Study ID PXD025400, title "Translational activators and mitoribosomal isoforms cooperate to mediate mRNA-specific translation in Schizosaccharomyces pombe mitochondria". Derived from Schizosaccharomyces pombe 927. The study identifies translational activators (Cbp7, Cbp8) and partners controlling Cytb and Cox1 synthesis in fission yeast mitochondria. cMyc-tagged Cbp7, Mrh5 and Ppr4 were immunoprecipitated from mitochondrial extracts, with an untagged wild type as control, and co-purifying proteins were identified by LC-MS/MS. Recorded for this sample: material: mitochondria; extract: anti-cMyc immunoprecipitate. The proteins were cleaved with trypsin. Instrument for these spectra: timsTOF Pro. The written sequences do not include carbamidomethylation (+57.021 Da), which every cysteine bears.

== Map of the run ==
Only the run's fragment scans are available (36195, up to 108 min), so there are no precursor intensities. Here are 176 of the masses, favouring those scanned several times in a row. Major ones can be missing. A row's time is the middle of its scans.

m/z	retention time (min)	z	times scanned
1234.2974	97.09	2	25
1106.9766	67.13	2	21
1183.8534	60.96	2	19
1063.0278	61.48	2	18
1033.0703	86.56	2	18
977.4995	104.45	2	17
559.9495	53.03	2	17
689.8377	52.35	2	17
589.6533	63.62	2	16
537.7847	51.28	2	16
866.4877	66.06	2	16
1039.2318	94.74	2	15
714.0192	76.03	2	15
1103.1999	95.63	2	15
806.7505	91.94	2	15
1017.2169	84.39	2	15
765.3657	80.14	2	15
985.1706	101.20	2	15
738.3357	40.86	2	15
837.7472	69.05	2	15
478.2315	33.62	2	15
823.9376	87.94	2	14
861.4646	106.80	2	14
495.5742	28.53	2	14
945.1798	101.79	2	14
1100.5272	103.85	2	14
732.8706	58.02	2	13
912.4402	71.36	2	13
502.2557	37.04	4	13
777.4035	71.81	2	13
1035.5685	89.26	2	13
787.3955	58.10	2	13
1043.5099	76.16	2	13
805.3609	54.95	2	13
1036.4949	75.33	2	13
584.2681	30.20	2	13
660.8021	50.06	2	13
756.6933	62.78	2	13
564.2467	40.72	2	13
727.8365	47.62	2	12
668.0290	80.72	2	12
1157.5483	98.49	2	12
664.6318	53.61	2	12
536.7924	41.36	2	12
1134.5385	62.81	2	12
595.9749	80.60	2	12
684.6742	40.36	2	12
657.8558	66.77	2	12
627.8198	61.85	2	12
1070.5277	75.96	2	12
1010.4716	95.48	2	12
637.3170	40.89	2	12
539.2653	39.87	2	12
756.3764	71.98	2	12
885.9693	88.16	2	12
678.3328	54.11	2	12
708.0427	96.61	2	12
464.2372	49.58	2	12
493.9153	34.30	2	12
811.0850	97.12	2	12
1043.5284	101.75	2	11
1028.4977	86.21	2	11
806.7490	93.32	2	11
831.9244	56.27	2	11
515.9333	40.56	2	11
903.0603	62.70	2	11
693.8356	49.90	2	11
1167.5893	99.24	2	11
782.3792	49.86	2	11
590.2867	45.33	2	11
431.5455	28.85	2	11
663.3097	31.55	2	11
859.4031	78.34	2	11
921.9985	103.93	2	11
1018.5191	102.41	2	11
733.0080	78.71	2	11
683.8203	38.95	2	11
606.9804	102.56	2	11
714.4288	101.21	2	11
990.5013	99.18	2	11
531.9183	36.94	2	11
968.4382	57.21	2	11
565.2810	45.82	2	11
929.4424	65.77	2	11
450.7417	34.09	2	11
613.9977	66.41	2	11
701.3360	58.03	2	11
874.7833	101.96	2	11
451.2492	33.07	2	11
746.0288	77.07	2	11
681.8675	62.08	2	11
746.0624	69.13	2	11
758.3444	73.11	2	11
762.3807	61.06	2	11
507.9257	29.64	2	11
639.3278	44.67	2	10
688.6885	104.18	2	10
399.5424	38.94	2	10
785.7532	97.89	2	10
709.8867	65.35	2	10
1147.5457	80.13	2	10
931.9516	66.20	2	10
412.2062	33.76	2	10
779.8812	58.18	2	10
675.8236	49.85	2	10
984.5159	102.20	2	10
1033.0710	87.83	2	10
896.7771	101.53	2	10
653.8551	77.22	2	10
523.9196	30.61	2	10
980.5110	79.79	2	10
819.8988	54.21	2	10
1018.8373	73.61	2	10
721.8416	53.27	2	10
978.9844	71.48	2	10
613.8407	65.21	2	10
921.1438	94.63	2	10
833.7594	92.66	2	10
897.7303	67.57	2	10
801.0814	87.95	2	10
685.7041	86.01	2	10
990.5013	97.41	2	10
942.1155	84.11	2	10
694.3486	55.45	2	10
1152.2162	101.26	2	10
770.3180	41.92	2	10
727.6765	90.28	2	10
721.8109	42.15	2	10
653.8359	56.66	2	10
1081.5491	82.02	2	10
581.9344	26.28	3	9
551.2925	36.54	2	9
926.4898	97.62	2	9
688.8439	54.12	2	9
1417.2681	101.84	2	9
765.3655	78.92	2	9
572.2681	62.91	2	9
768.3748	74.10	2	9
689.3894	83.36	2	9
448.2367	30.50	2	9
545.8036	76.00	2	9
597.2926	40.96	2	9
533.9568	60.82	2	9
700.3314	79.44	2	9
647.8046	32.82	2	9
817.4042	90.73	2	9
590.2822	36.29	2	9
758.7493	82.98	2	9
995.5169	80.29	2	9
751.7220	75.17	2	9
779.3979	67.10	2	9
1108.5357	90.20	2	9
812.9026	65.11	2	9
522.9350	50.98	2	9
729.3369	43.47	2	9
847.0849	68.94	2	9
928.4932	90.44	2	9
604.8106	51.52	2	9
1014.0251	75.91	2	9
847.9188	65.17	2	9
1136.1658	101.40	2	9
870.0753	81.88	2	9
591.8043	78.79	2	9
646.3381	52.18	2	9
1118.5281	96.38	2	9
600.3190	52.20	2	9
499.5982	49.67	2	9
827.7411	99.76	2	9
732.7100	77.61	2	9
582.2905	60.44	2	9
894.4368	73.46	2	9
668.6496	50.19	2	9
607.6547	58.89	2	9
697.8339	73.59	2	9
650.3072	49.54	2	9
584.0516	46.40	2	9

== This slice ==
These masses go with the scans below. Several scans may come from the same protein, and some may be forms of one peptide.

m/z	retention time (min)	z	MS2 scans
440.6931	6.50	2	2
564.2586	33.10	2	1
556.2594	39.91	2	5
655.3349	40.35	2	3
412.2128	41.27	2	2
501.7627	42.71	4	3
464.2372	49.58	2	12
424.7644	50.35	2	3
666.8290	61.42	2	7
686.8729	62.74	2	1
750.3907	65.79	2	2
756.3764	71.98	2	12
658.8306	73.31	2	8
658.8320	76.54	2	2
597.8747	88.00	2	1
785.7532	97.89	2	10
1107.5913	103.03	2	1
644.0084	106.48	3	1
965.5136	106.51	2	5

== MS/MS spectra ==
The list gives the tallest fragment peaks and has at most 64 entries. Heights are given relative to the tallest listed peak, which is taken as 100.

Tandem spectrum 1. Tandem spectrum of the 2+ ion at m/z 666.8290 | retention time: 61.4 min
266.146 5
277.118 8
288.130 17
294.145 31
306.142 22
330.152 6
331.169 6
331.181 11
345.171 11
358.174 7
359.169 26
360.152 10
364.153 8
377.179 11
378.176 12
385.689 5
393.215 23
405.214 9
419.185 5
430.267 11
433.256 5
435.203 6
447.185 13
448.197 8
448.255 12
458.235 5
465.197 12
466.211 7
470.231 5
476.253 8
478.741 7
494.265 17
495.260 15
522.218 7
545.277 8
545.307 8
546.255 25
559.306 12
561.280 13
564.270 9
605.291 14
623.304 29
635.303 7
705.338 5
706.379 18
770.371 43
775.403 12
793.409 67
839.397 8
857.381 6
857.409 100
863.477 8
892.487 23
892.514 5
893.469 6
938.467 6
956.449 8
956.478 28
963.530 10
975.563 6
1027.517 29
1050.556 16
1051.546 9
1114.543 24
What each peak is: y2 +M[+15.9949]K (294.15), y3 +V (393.22), y4 +T (494.27), y5 +E (623.30), y6 +F (770.37), y6^2 (385.69), y7 +S (857.41), y8 +V (956.48), y8^2 (478.74), y9 +A (1027.52), y10 +S (1114.54), b3 +FAS (306.14), b4 +A (377.18), b5 +V (476.25), b8 +SFE (839.40), y2-NH3 (277.12), y4-CH4SO (430.27), y5-CH4SO (559.31), y5-H2O (605.29), y6-CH4SO (706.38), y7-CH4SO (793.41), y8-H2O (938.47), y8-NH3^2 (470.23), b3-H2O (288.13), b4-H2O (359.17), b5-H2O (458.24), b6-H2O (545.28), a5 (448.26), int(AVSF) (405.21), int(SFET) (465.20)
Sequence: FASAVSFETVM[+15.9949]K
Confidence: very high, 99%
Close rivals: n/a

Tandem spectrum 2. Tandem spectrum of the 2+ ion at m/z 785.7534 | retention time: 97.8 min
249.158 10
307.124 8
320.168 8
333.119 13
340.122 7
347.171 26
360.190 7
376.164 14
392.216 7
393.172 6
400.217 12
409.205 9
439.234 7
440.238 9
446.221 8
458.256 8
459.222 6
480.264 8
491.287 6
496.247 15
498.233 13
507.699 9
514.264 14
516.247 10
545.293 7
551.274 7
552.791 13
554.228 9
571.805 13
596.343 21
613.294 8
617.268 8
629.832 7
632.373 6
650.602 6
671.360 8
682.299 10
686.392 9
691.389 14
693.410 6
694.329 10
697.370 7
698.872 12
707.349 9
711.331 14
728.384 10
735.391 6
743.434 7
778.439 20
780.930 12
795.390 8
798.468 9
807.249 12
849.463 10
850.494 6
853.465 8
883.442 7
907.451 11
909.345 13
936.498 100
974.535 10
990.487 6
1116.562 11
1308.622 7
What each peak is: none
Sequence: unidentified

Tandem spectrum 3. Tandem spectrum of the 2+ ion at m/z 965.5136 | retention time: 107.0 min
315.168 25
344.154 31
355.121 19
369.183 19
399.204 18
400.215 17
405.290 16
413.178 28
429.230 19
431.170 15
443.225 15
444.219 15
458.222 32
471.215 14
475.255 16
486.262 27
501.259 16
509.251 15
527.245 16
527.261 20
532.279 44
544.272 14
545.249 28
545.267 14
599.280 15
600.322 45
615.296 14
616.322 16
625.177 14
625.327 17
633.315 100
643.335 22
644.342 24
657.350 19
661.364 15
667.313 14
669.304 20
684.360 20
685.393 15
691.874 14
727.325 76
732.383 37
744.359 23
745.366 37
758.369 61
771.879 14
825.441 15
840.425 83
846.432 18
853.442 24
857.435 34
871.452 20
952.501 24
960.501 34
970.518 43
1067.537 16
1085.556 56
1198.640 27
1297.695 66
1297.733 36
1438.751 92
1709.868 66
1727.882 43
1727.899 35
What each peak is: y5 (475.26), y6 +G (532.28), y7 +T (633.32), y8 +V (732.38), y10 +DI (960.50), b4 (400.22), b5 +T (501.26), b7 +NE (744.36), b8 +L (857.44), b9 +I (970.52), b10 +D (1085.56), b11 +I (1198.64), b12 +V (1297.70), b17 (1727.88), y5-NH3 (458.22), b7-NH3 (727.33), b8-NH3 (840.43), b9-H2O (952.50), b10-H2O (1067.54), b14-NH3 (1438.75), b17-H2O (1709.87), int(NSL) (315.17), int(TGAN) (344.15)
Sequence: QASITNELIDIVTGANSLA
Confidence: very high, 99%
Close rivals: n/a

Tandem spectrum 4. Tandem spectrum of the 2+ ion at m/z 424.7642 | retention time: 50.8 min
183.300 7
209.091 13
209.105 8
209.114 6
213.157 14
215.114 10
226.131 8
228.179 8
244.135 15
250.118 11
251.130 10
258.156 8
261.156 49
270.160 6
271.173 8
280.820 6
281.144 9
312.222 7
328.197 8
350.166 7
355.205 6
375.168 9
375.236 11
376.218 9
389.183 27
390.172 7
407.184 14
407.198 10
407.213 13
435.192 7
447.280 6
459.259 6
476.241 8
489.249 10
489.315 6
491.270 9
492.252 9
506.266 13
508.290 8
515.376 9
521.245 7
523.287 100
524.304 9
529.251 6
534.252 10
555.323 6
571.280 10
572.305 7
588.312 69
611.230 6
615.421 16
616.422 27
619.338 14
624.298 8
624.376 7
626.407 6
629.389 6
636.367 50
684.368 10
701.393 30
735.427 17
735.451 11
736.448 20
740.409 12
What each peak is: y2 +NK (261.16), y4 +VY (523.29), y5 +L (636.37), y6 +V (735.45), b2 +IV (213.16), y3-NH3 (407.20), y4-NH3 (506.27), y5-NH3 (619.34)
Sequence: IVLVYNK
Confidence: high, 90%
Close rivals: n/a

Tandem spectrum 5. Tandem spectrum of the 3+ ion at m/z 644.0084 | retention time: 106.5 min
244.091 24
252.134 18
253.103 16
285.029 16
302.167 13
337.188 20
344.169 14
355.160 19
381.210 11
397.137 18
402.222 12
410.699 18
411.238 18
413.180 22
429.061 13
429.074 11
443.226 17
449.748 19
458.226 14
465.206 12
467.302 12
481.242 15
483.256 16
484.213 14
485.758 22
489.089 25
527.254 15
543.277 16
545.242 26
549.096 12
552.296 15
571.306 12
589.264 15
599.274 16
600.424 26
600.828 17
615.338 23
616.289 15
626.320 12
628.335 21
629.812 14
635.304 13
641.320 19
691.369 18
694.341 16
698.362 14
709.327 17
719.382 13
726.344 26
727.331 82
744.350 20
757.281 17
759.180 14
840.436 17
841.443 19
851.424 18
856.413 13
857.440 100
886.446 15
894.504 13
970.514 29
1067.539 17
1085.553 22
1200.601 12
Same neutral mass as scan 3, in a different charge state. The peaks in common include that scan's b7, b8, b9 and b10.
What each peak is: b7 (744.35), b8 +L (857.44), b9 +I (970.51), b10 +D (1085.55), y5-NH3 (458.23), y7-NH3 (616.29), b5-H2O (483.26), b7-H2O (726.34), b7-NH3 (727.33), b10-H2O (1067.54)
Sequence: QASITNELIDIVTGANSLA
Confidence: low, 60%
Close rivals: n/a

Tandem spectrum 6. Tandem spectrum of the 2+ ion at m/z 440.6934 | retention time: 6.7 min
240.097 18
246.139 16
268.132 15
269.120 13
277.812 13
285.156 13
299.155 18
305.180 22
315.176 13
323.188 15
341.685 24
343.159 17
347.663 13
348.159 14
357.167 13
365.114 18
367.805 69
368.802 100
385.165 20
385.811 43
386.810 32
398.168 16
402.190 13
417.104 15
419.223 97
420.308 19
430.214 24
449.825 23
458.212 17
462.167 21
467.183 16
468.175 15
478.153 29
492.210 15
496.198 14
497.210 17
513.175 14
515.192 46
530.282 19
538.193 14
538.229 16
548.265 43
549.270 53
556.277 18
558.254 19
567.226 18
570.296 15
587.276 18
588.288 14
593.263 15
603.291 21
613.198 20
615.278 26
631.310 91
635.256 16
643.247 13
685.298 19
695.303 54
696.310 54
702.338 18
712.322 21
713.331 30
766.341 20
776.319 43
What each peak is: y3 +ASK (305.18), y4 +N (419.22), y5 +E (548.27), y6 +M[+15.9949] (695.30), y6^2 (348.16), y7 +A (766.34), b4 (462.17), y7-CH4SO (702.34), b4-CH4SO (398.17)
Sequence: NAM[+15.9949]ENASK
Confidence: very high, 99%
Close rivals: n/a

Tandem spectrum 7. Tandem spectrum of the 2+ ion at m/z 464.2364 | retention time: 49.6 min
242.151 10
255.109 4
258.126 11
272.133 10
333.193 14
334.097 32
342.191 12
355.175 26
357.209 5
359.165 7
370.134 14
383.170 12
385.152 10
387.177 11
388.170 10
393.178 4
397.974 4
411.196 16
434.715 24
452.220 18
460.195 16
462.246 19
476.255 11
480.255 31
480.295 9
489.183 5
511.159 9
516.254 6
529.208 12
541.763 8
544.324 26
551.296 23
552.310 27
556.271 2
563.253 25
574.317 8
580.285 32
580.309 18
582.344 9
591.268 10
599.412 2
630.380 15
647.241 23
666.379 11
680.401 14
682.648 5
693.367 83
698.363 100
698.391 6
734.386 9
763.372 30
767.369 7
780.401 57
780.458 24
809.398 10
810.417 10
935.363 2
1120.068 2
What each peak is: y3 +YNR (452.22), y4 +Q (580.29), y5 +I (693.37), y6 +S (780.40), b4 (476.26), y2-NH3 (272.13), y4-NH3 (563.25), y6-NH3 (763.37)
Sequence: FSIQYNR
Confidence: very high, 98%
Close rivals: n/a

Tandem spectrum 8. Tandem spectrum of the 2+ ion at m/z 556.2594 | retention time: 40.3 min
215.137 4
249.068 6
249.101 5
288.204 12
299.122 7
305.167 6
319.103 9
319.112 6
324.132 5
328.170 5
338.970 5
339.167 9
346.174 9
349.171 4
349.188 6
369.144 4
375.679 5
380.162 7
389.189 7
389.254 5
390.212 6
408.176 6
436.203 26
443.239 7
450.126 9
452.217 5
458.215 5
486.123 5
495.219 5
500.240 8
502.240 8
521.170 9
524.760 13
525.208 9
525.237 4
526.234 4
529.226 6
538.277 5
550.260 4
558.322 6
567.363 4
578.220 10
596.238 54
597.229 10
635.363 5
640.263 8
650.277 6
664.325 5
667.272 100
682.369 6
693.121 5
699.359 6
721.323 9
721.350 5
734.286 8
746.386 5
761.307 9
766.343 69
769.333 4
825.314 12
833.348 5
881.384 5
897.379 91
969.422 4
What each peak is: y3 +SDK (349.17), y4 +S (436.20), y5 +C (596.24), y6 +A (667.27), y7 +V (766.34), y8 +M (897.38), b2 +TL (215.14), b3 +M (346.17), y5-H2O (578.22), b3-H2O (328.17), int(ACS) (319.10), int(CSSD) (450.13)
Sequence: TLMVACSSDK
Confidence: very high, 99%
Close rivals: n/a

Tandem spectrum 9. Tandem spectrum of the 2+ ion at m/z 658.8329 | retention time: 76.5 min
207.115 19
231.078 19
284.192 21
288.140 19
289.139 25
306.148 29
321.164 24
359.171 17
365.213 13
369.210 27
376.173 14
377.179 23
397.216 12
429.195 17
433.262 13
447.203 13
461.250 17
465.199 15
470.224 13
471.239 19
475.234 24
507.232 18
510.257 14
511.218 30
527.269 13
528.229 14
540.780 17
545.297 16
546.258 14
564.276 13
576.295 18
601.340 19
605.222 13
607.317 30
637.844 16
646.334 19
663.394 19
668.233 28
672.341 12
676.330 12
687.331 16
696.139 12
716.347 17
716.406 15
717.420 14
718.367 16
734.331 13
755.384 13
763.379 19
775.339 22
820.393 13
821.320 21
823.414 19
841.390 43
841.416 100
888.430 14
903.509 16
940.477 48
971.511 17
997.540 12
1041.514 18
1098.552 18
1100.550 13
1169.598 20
Against scan 1, the neutral mass is about 15.99 Da lighter. Recurring here: that scan's b3 and b4. Shifted by that mass: scan 1's y5 to 607.32, y7 to 841.42, y8 to 940.48, y10 to 1098.55.
What each peak is: y5 (607.32), y7 +SF (841.42), y8 +V (940.48), y10 +SA (1098.55), y11 +A (1169.60), b3 +FAS (306.15), b4 +A (377.18), y4-NH3 (461.25), y7-H2O (823.41), y10-H2O^2 (540.78), y11-H2O^2 (576.30), b4-H2O (359.17), int(SFET) (465.20)
Sequence: FASAVSFETVMK
Confidence: very high, 99%
Close rivals: n/a

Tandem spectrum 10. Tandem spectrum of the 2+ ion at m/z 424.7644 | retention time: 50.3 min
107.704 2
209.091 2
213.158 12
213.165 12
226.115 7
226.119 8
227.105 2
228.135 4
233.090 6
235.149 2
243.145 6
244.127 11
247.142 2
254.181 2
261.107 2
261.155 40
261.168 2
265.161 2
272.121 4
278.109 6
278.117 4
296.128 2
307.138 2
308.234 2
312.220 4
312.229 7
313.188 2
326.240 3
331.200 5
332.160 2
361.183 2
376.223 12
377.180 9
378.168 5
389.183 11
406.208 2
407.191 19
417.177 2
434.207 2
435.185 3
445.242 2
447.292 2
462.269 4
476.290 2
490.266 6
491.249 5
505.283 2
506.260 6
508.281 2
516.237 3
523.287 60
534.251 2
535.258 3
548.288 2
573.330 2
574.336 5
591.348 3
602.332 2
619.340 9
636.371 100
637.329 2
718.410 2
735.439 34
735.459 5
Same precursor as scan 4 and at about the same time. The peaks in common include that scan's b2, y2, y4, y5 and y6.
What each peak is: y2 +NK (261.16), y4 +VY (523.29), y5 +L (636.37), y6 +V (735.44), b2 +IV (213.16), b3 +L (326.24), y2-H2O (243.15), y2-NH3 (244.13), y3-H2O (406.21), y3-NH3 (407.19), y4-NH3 (506.26), y5-NH3 (619.34), y6-NH3 (718.41), b3-H2O (308.23), int(VLV) (312.23), int(LVY) (376.22), int(VYN) (377.18), int(LVYN) (490.27)
Sequence: IVLVYNK
Confidence: very high, 98%
Close rivals: n/a

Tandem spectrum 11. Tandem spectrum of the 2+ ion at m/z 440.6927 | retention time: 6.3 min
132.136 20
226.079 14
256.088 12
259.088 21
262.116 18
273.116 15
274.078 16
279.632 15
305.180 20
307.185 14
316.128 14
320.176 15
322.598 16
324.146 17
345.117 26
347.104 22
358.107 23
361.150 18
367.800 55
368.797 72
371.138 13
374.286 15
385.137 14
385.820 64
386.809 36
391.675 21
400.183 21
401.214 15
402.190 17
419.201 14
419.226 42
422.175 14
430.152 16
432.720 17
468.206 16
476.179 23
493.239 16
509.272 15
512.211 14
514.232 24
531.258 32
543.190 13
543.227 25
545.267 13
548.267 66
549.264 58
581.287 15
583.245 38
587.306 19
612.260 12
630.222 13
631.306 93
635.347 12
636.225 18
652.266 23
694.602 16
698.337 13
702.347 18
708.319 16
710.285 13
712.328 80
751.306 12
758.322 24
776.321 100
The same precursor as scan 6 and at about the same time. The peaks in common include scan 6's y3, y4 and y5.
What each peak is: y3 +ASK (305.18), y4 +N (419.23), y5 +E (548.27), y4-H2O (401.21), y6-CH4SO (631.31), y7-CH4SO (702.35), b5-CH4SO (512.21), b6-CH4SO (583.25), b6-NH3 (630.22)
Sequence: NAM[+15.9949]ENASK
Confidence: high, 90%
Close rivals: n/a

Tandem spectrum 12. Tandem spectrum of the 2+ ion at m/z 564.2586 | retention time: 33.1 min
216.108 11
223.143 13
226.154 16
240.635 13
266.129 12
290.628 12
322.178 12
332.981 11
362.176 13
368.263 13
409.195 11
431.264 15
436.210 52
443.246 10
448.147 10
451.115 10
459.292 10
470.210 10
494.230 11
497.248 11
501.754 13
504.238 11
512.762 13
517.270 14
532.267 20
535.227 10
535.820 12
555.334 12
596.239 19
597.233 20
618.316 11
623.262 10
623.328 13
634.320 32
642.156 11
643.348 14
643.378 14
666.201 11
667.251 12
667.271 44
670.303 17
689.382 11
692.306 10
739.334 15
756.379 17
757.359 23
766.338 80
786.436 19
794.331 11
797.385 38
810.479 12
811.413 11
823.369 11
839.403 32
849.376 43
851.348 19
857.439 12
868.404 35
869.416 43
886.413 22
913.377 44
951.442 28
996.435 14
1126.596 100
Relative to scan 8, the neutral mass is about 16.00 Da heavier. The peaks in common include that scan's y4, y5, y6 and y7. Moved by the same mass: that scan's b3 to 362.18, y8 to 913.38.
What each peak is: y4 (436.21), y5 +C (596.24), y6 +A (667.27), y7 +V (766.34), y8 +M[+15.9949] (913.38), b3 +TLM[+15.9949] (362.18), b6 +VAC (692.31), y8-CH4SO (849.38)
Sequence: TLM[+15.9949]VACSSDK
Confidence: very high, 99%
Close rivals: n/a

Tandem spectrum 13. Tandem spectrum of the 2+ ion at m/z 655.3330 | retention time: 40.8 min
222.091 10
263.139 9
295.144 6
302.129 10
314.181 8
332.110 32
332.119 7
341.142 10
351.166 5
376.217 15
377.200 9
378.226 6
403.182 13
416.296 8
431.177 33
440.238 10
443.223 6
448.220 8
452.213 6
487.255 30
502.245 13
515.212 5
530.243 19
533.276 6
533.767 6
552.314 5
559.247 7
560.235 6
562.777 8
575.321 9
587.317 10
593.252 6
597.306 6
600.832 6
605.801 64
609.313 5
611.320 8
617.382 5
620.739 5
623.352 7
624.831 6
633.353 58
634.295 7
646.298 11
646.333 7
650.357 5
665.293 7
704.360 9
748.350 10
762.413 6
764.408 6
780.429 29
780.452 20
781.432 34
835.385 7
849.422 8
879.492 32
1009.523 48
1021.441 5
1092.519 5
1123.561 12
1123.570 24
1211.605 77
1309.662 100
What each peak is: y4 (376.22), y6 +KE (633.35), y7 +F (780.43), y8 +V (879.49), y10 +DE (1123.56), y11^2 +S (605.80), b3 +VSD (302.13), b4 +E (431.18), b5 +V (530.24), y5-H2O (487.26), y7-H2O (762.41), a4 (403.18), parent-H2O^2 (646.33), parent (1309.66), int(SDE) (332.11)
Sequence: VSDEVFKEAGTK
Confidence: very high, 99%
Close rivals: n/a

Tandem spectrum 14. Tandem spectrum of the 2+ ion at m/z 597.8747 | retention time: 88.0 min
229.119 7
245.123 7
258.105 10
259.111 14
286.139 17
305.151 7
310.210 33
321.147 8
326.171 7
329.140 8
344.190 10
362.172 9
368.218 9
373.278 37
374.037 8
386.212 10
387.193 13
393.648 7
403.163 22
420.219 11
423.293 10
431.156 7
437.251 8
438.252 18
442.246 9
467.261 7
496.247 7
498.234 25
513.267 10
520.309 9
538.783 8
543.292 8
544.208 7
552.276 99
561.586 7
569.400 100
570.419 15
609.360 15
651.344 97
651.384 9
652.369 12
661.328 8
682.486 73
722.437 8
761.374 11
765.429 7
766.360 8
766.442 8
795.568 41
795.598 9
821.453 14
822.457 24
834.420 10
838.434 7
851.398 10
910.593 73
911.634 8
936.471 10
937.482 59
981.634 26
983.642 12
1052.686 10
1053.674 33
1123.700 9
What each peak is: y3 +LLK (373.28), y5 +PV (569.40), y6 +L (682.49), y7 +I (795.57), y8 +D (910.59), y9 +A (981.63), y10 +A (1052.69), y11 +A (1123.70), b6 (513.27), b9 +LPV (822.46), int(LPV) (310.21), int(ILPV) (423.29)
Sequence: AAAADILPVLLK
Confidence: very high, 99%
Close rivals: n/a

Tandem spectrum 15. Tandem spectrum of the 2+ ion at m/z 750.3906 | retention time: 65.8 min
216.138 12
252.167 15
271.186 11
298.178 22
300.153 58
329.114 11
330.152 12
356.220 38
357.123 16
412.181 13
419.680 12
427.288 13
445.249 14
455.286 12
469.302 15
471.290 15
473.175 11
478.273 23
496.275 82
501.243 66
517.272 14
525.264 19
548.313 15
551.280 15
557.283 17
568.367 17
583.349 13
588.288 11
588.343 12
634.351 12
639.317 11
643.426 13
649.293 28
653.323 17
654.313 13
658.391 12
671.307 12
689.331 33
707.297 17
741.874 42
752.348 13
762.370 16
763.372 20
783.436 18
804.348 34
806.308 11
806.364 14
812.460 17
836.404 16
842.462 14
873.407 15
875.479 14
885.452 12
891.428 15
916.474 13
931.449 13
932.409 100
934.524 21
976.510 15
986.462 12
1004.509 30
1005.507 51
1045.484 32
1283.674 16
What each peak is: y4 (501.24), y6 +TS (689.33), y7 +D (804.35), y8 +Q (932.41), y9 +L (1045.48), b3 +LLE (356.22), b4 +V (455.29), b5 +L (568.37), y6-H2O (671.31), parent-NH3^2 (741.87)
Sequence: LLEVLQDTSPNDR
Confidence: very high, 99%
Close rivals: n/a

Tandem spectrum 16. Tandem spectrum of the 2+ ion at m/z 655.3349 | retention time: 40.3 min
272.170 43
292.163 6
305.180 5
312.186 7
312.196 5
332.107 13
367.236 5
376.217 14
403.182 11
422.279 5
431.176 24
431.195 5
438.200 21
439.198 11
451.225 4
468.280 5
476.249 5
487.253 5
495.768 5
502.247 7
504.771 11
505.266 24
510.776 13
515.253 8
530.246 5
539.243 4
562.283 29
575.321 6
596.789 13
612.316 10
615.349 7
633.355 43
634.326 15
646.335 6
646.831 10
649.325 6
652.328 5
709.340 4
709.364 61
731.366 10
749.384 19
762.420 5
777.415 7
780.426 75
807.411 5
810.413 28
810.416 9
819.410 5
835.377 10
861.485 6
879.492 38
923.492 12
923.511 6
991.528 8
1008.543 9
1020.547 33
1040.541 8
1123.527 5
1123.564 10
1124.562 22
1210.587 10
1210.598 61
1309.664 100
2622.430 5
Same precursor as scan 13 and at about the same time. Recurring here: scan 13's b4, b5, y4, y6, y7, y8 and y10.
What each peak is: y3 +GTK (305.18), y4 +A (376.22), y5 +E (505.27), y6 +K (633.36), y7 +F (780.43), y8 +V (879.49), y9 +E (1008.54), y9^2 (504.77), y10 +D (1123.56), y10^2 (562.28), y11 +S (1210.60), b4 (431.18), b5 +V (530.25), y5-H2O (487.25), y6-H2O (615.35), y7-H2O (762.42), y8-H2O (861.49), y9-H2O^2 (495.77), y11-H2O^2 (596.79), a4 (403.18), a5 (502.25), parent-H2O^2 (646.34), parent (1309.66), int(SDE) (332.11), int(FKEA) (476.25), parent-H2O^2 13C (646.83)
Sequence: VSDEVFKEAGTK
Confidence: very high, 99%
Close rivals: n/a

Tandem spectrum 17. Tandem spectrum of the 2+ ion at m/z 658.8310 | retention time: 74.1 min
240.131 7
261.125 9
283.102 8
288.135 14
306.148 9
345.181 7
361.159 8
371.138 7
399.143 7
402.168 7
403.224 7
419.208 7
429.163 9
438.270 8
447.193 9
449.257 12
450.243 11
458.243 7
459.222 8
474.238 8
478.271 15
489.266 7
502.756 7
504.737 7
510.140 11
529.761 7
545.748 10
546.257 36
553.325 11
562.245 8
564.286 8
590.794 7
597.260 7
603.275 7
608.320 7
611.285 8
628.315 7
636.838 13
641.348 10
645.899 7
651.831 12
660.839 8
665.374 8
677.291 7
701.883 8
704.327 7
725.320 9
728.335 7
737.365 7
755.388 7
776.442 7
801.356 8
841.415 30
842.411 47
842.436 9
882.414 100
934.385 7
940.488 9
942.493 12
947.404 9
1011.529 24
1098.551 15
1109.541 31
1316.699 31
Same precursor as scan 9, but 2 min earlier. Recurring here: that scan's b3, y7, y8 and y10.
What each peak is: y4 (478.27), y7 +SFE (841.42), y8 +V (940.49), y9 +A (1011.53), y10 +S (1098.55), b3 +FAS (306.15), y2-NH3 (261.13), y6-NH3 (737.37), b3-H2O (288.14), b5-H2O (458.24)
Sequence: FASAVSFETVMK
Confidence: high, 90%
Close rivals: n/a

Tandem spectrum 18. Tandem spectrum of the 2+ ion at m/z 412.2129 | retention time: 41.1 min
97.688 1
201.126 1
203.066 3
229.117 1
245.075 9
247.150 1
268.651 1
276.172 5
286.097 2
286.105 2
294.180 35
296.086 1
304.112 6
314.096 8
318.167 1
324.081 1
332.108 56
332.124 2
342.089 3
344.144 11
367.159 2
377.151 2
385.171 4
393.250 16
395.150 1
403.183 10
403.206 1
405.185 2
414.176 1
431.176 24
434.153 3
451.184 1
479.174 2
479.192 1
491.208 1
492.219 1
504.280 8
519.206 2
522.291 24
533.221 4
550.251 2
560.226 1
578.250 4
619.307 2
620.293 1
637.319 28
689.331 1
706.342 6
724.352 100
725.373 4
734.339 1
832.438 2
Against scan 13, the neutral mass is about 486.24 Da lighter. Shared peaks include scan 13's b4. Shifted by that mass: that scan's y8 to 393.25 (y3 here), y10 to 637.32 (y5 here).
What each peak is: y2 +FK (294.18), y3 +V (393.25), y4 +E (522.29), y5 +D (637.32), y6 +S (724.35), b4 (431.18), y2-H2O (276.17), y4-H2O (504.28), y5-H2O (619.31), y5-NH3 (620.29), y6-H2O (706.34), a4 (403.18), parent-H2O^2 (403.21), int(SD) (203.07), int(EV) (229.12), int(DE) (245.08), int(SDE-H2O) (314.10), int(SDE) (332.11), int(DEV) (344.14)
Sequence: VSDEVFK
Confidence: very high, 99%
Close rivals: n/a

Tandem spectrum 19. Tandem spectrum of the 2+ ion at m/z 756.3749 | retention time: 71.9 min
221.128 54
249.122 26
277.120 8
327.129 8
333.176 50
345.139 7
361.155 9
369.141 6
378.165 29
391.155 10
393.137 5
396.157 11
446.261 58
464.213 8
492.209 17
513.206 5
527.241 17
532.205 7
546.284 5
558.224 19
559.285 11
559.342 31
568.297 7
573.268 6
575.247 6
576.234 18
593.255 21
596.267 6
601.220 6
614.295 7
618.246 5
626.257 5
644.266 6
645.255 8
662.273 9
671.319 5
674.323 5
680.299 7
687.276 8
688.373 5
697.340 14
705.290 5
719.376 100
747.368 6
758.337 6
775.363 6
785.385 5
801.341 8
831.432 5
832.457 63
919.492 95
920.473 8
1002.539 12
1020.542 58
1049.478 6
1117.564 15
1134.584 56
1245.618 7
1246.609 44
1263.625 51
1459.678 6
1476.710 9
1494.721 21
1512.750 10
What each peak is: y3 +GEK (333.18), y4 +L (446.26), y5 +I (559.34), y6 +C (719.38), y7 +L (832.46), y8 +S (919.49), y9 +T (1020.54), y10 +N (1134.58), y11 +E (1263.63), b2 +TF (249.12), b3 +E (378.17), b4 +N (492.21), b5 +T (593.26), b6 +S (680.30), y9-H2O (1002.54), y10-NH3 (1117.56), y10-NH3^2 (559.29), y11-H2O (1245.62), y11-NH3 (1246.61), y12-NH3^2 (697.34), b5-H2O (575.25), b5-NH3 (576.23), b6-H2O (662.27), b7-H2O (775.36), a2 (221.13), a4 (464.21), parent-H2O^2 (747.37), int(FE) (277.12), int(ENT-H2O) (327.13), int(ENT) (345.14), int(SLC) (361.16)
Sequence: TFENTSLCILGEK
Confidence: very high, 99%
Close rivals: n/a

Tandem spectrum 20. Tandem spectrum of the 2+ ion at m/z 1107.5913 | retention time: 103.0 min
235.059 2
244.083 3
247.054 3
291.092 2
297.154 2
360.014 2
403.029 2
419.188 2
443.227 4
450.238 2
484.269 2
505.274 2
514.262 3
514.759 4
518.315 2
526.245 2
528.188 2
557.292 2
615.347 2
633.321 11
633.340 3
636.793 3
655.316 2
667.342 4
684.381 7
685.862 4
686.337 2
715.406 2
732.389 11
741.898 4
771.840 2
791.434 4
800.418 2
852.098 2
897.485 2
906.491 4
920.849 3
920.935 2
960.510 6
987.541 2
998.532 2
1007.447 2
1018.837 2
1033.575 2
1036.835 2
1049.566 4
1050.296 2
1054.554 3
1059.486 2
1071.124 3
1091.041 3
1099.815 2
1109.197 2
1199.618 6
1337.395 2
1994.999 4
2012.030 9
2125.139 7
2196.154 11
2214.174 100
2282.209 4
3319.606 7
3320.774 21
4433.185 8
Against scan 3, this peptide measures about 284.16 Da heavier. Recurring here: that scan's y7, y8 and y10. Moved by the same mass: scan 3's b4 to 684.38 (b6 here), b17 to 2012.03 (b19 here).
What each peak is: y7 (633.32), y8 +V (732.39), y10 +DI (960.51), b4 (484.27), b6 +SI (684.38), b13^2 (741.90), b14^2 +V (791.43), b19 (2012.03), b20 +L (2125.14), y6-H2O (514.26), b17-NH3^2 (897.49), b19-NH3 (1995.00), b20-NH3^2 (1054.55), parent (2214.17)
Sequence: QRQASITNELIDIVTGANSLA
Confidence: high, 90%
Close rivals: n/a

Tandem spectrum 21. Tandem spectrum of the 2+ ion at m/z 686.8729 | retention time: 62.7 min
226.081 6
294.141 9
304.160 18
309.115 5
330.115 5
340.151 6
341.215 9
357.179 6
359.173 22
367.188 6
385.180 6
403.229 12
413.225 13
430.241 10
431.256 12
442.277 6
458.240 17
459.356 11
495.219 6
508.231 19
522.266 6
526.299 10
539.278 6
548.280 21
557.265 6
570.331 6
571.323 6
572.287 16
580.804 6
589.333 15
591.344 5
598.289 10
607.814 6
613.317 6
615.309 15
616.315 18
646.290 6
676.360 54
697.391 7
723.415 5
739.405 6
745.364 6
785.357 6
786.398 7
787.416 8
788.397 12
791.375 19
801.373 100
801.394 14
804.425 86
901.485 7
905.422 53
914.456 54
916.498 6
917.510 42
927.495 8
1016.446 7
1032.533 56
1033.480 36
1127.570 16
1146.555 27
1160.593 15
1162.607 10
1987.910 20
What each peak is: y3 +LDR (403.23), y5 +SV (589.33), y6 +S (676.36), y7 +Q (804.43), y8 +L (917.51), y9 +D (1032.53), y10 +Q (1160.59), y10^2 (580.80), b3 +LVQ (341.22), b6 +DLQ (697.39), y5-H2O (571.32), y10-NH3^2 (572.29), int(QDL) (357.18)
Sequence: LVQDLQSSVLDR
Confidence: very high, 99%
Close rivals: n/a
Further peaks fit a co-eluting peptide: IMNVIGEPVDER (2+, m/z 686.35): y2 (304.16), b3 (359.17), y5 (615.31), y7 (801.37), y8 (914.46), y10 (1127.57)

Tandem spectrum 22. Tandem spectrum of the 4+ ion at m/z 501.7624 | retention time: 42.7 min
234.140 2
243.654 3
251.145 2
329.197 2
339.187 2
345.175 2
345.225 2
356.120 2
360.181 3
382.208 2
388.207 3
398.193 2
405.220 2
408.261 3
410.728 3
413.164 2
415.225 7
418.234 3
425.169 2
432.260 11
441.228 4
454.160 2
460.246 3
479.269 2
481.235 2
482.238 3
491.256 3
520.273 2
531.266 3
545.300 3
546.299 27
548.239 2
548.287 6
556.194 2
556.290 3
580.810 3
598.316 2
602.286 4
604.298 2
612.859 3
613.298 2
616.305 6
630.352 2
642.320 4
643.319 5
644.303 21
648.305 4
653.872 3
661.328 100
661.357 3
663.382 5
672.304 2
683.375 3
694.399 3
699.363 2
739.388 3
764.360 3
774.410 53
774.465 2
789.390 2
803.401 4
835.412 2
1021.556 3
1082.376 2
What each peak is: none
Sequence: unknown

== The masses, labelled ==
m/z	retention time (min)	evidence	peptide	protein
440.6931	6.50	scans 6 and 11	NAM[+15.9949]ENASK	atp3
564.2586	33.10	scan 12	TLM[+15.9949]VACSSDK	atp3
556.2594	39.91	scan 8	TLMVACSSDK	atp3
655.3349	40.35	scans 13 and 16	VSDEVFKEAGTK	atp3
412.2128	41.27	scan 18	VSDEVFK	atp3
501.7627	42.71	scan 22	unknown	-
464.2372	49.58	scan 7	FSIQYNR	atp3
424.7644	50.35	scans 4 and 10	IVLVYNK	atp3
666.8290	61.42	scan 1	FASAVSFETVM[+15.9949]K	atp3
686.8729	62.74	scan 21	LVQDLQSSVLDR	kap95
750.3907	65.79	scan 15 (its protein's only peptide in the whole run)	LLEVLQDTSPNDR	cwf11 (rests on one peptide)
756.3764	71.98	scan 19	TFENTSLCILGEK	atp3
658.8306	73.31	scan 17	FASAVSFETVMK	atp3
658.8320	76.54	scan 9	FASAVSFETVMK	atp3
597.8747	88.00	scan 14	AAAADILPVLLK	kap95
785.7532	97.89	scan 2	unknown	-
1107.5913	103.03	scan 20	QRQASITNELIDIVTGANSLA	atp3
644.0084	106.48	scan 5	QASITNELIDIVTGANSLA (uncertain)	atp3, if the peptide is right
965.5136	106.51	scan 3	QASITNELIDIVTGANSLA	atp3

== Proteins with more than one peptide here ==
- Scans 1, 3, 4, 6, 7, 8, 9, 10, 11, 12, 13, 16, 17, 18, 19 and 20: 10 peptides of ATP synthase subunit gamma, mitochondrial (atp3, O74754). These scans cover residues 78-89, 96-105, 128-140, 187-205, 258-265 and 274-301 of its 301 residues. Scan 5 may belong here too.
- Scans 14 and 21: 2 peptides of Importin subunit beta-1 (kap95, O13864). These scans cover residues 317-328 and 687-698 of its 863 residues.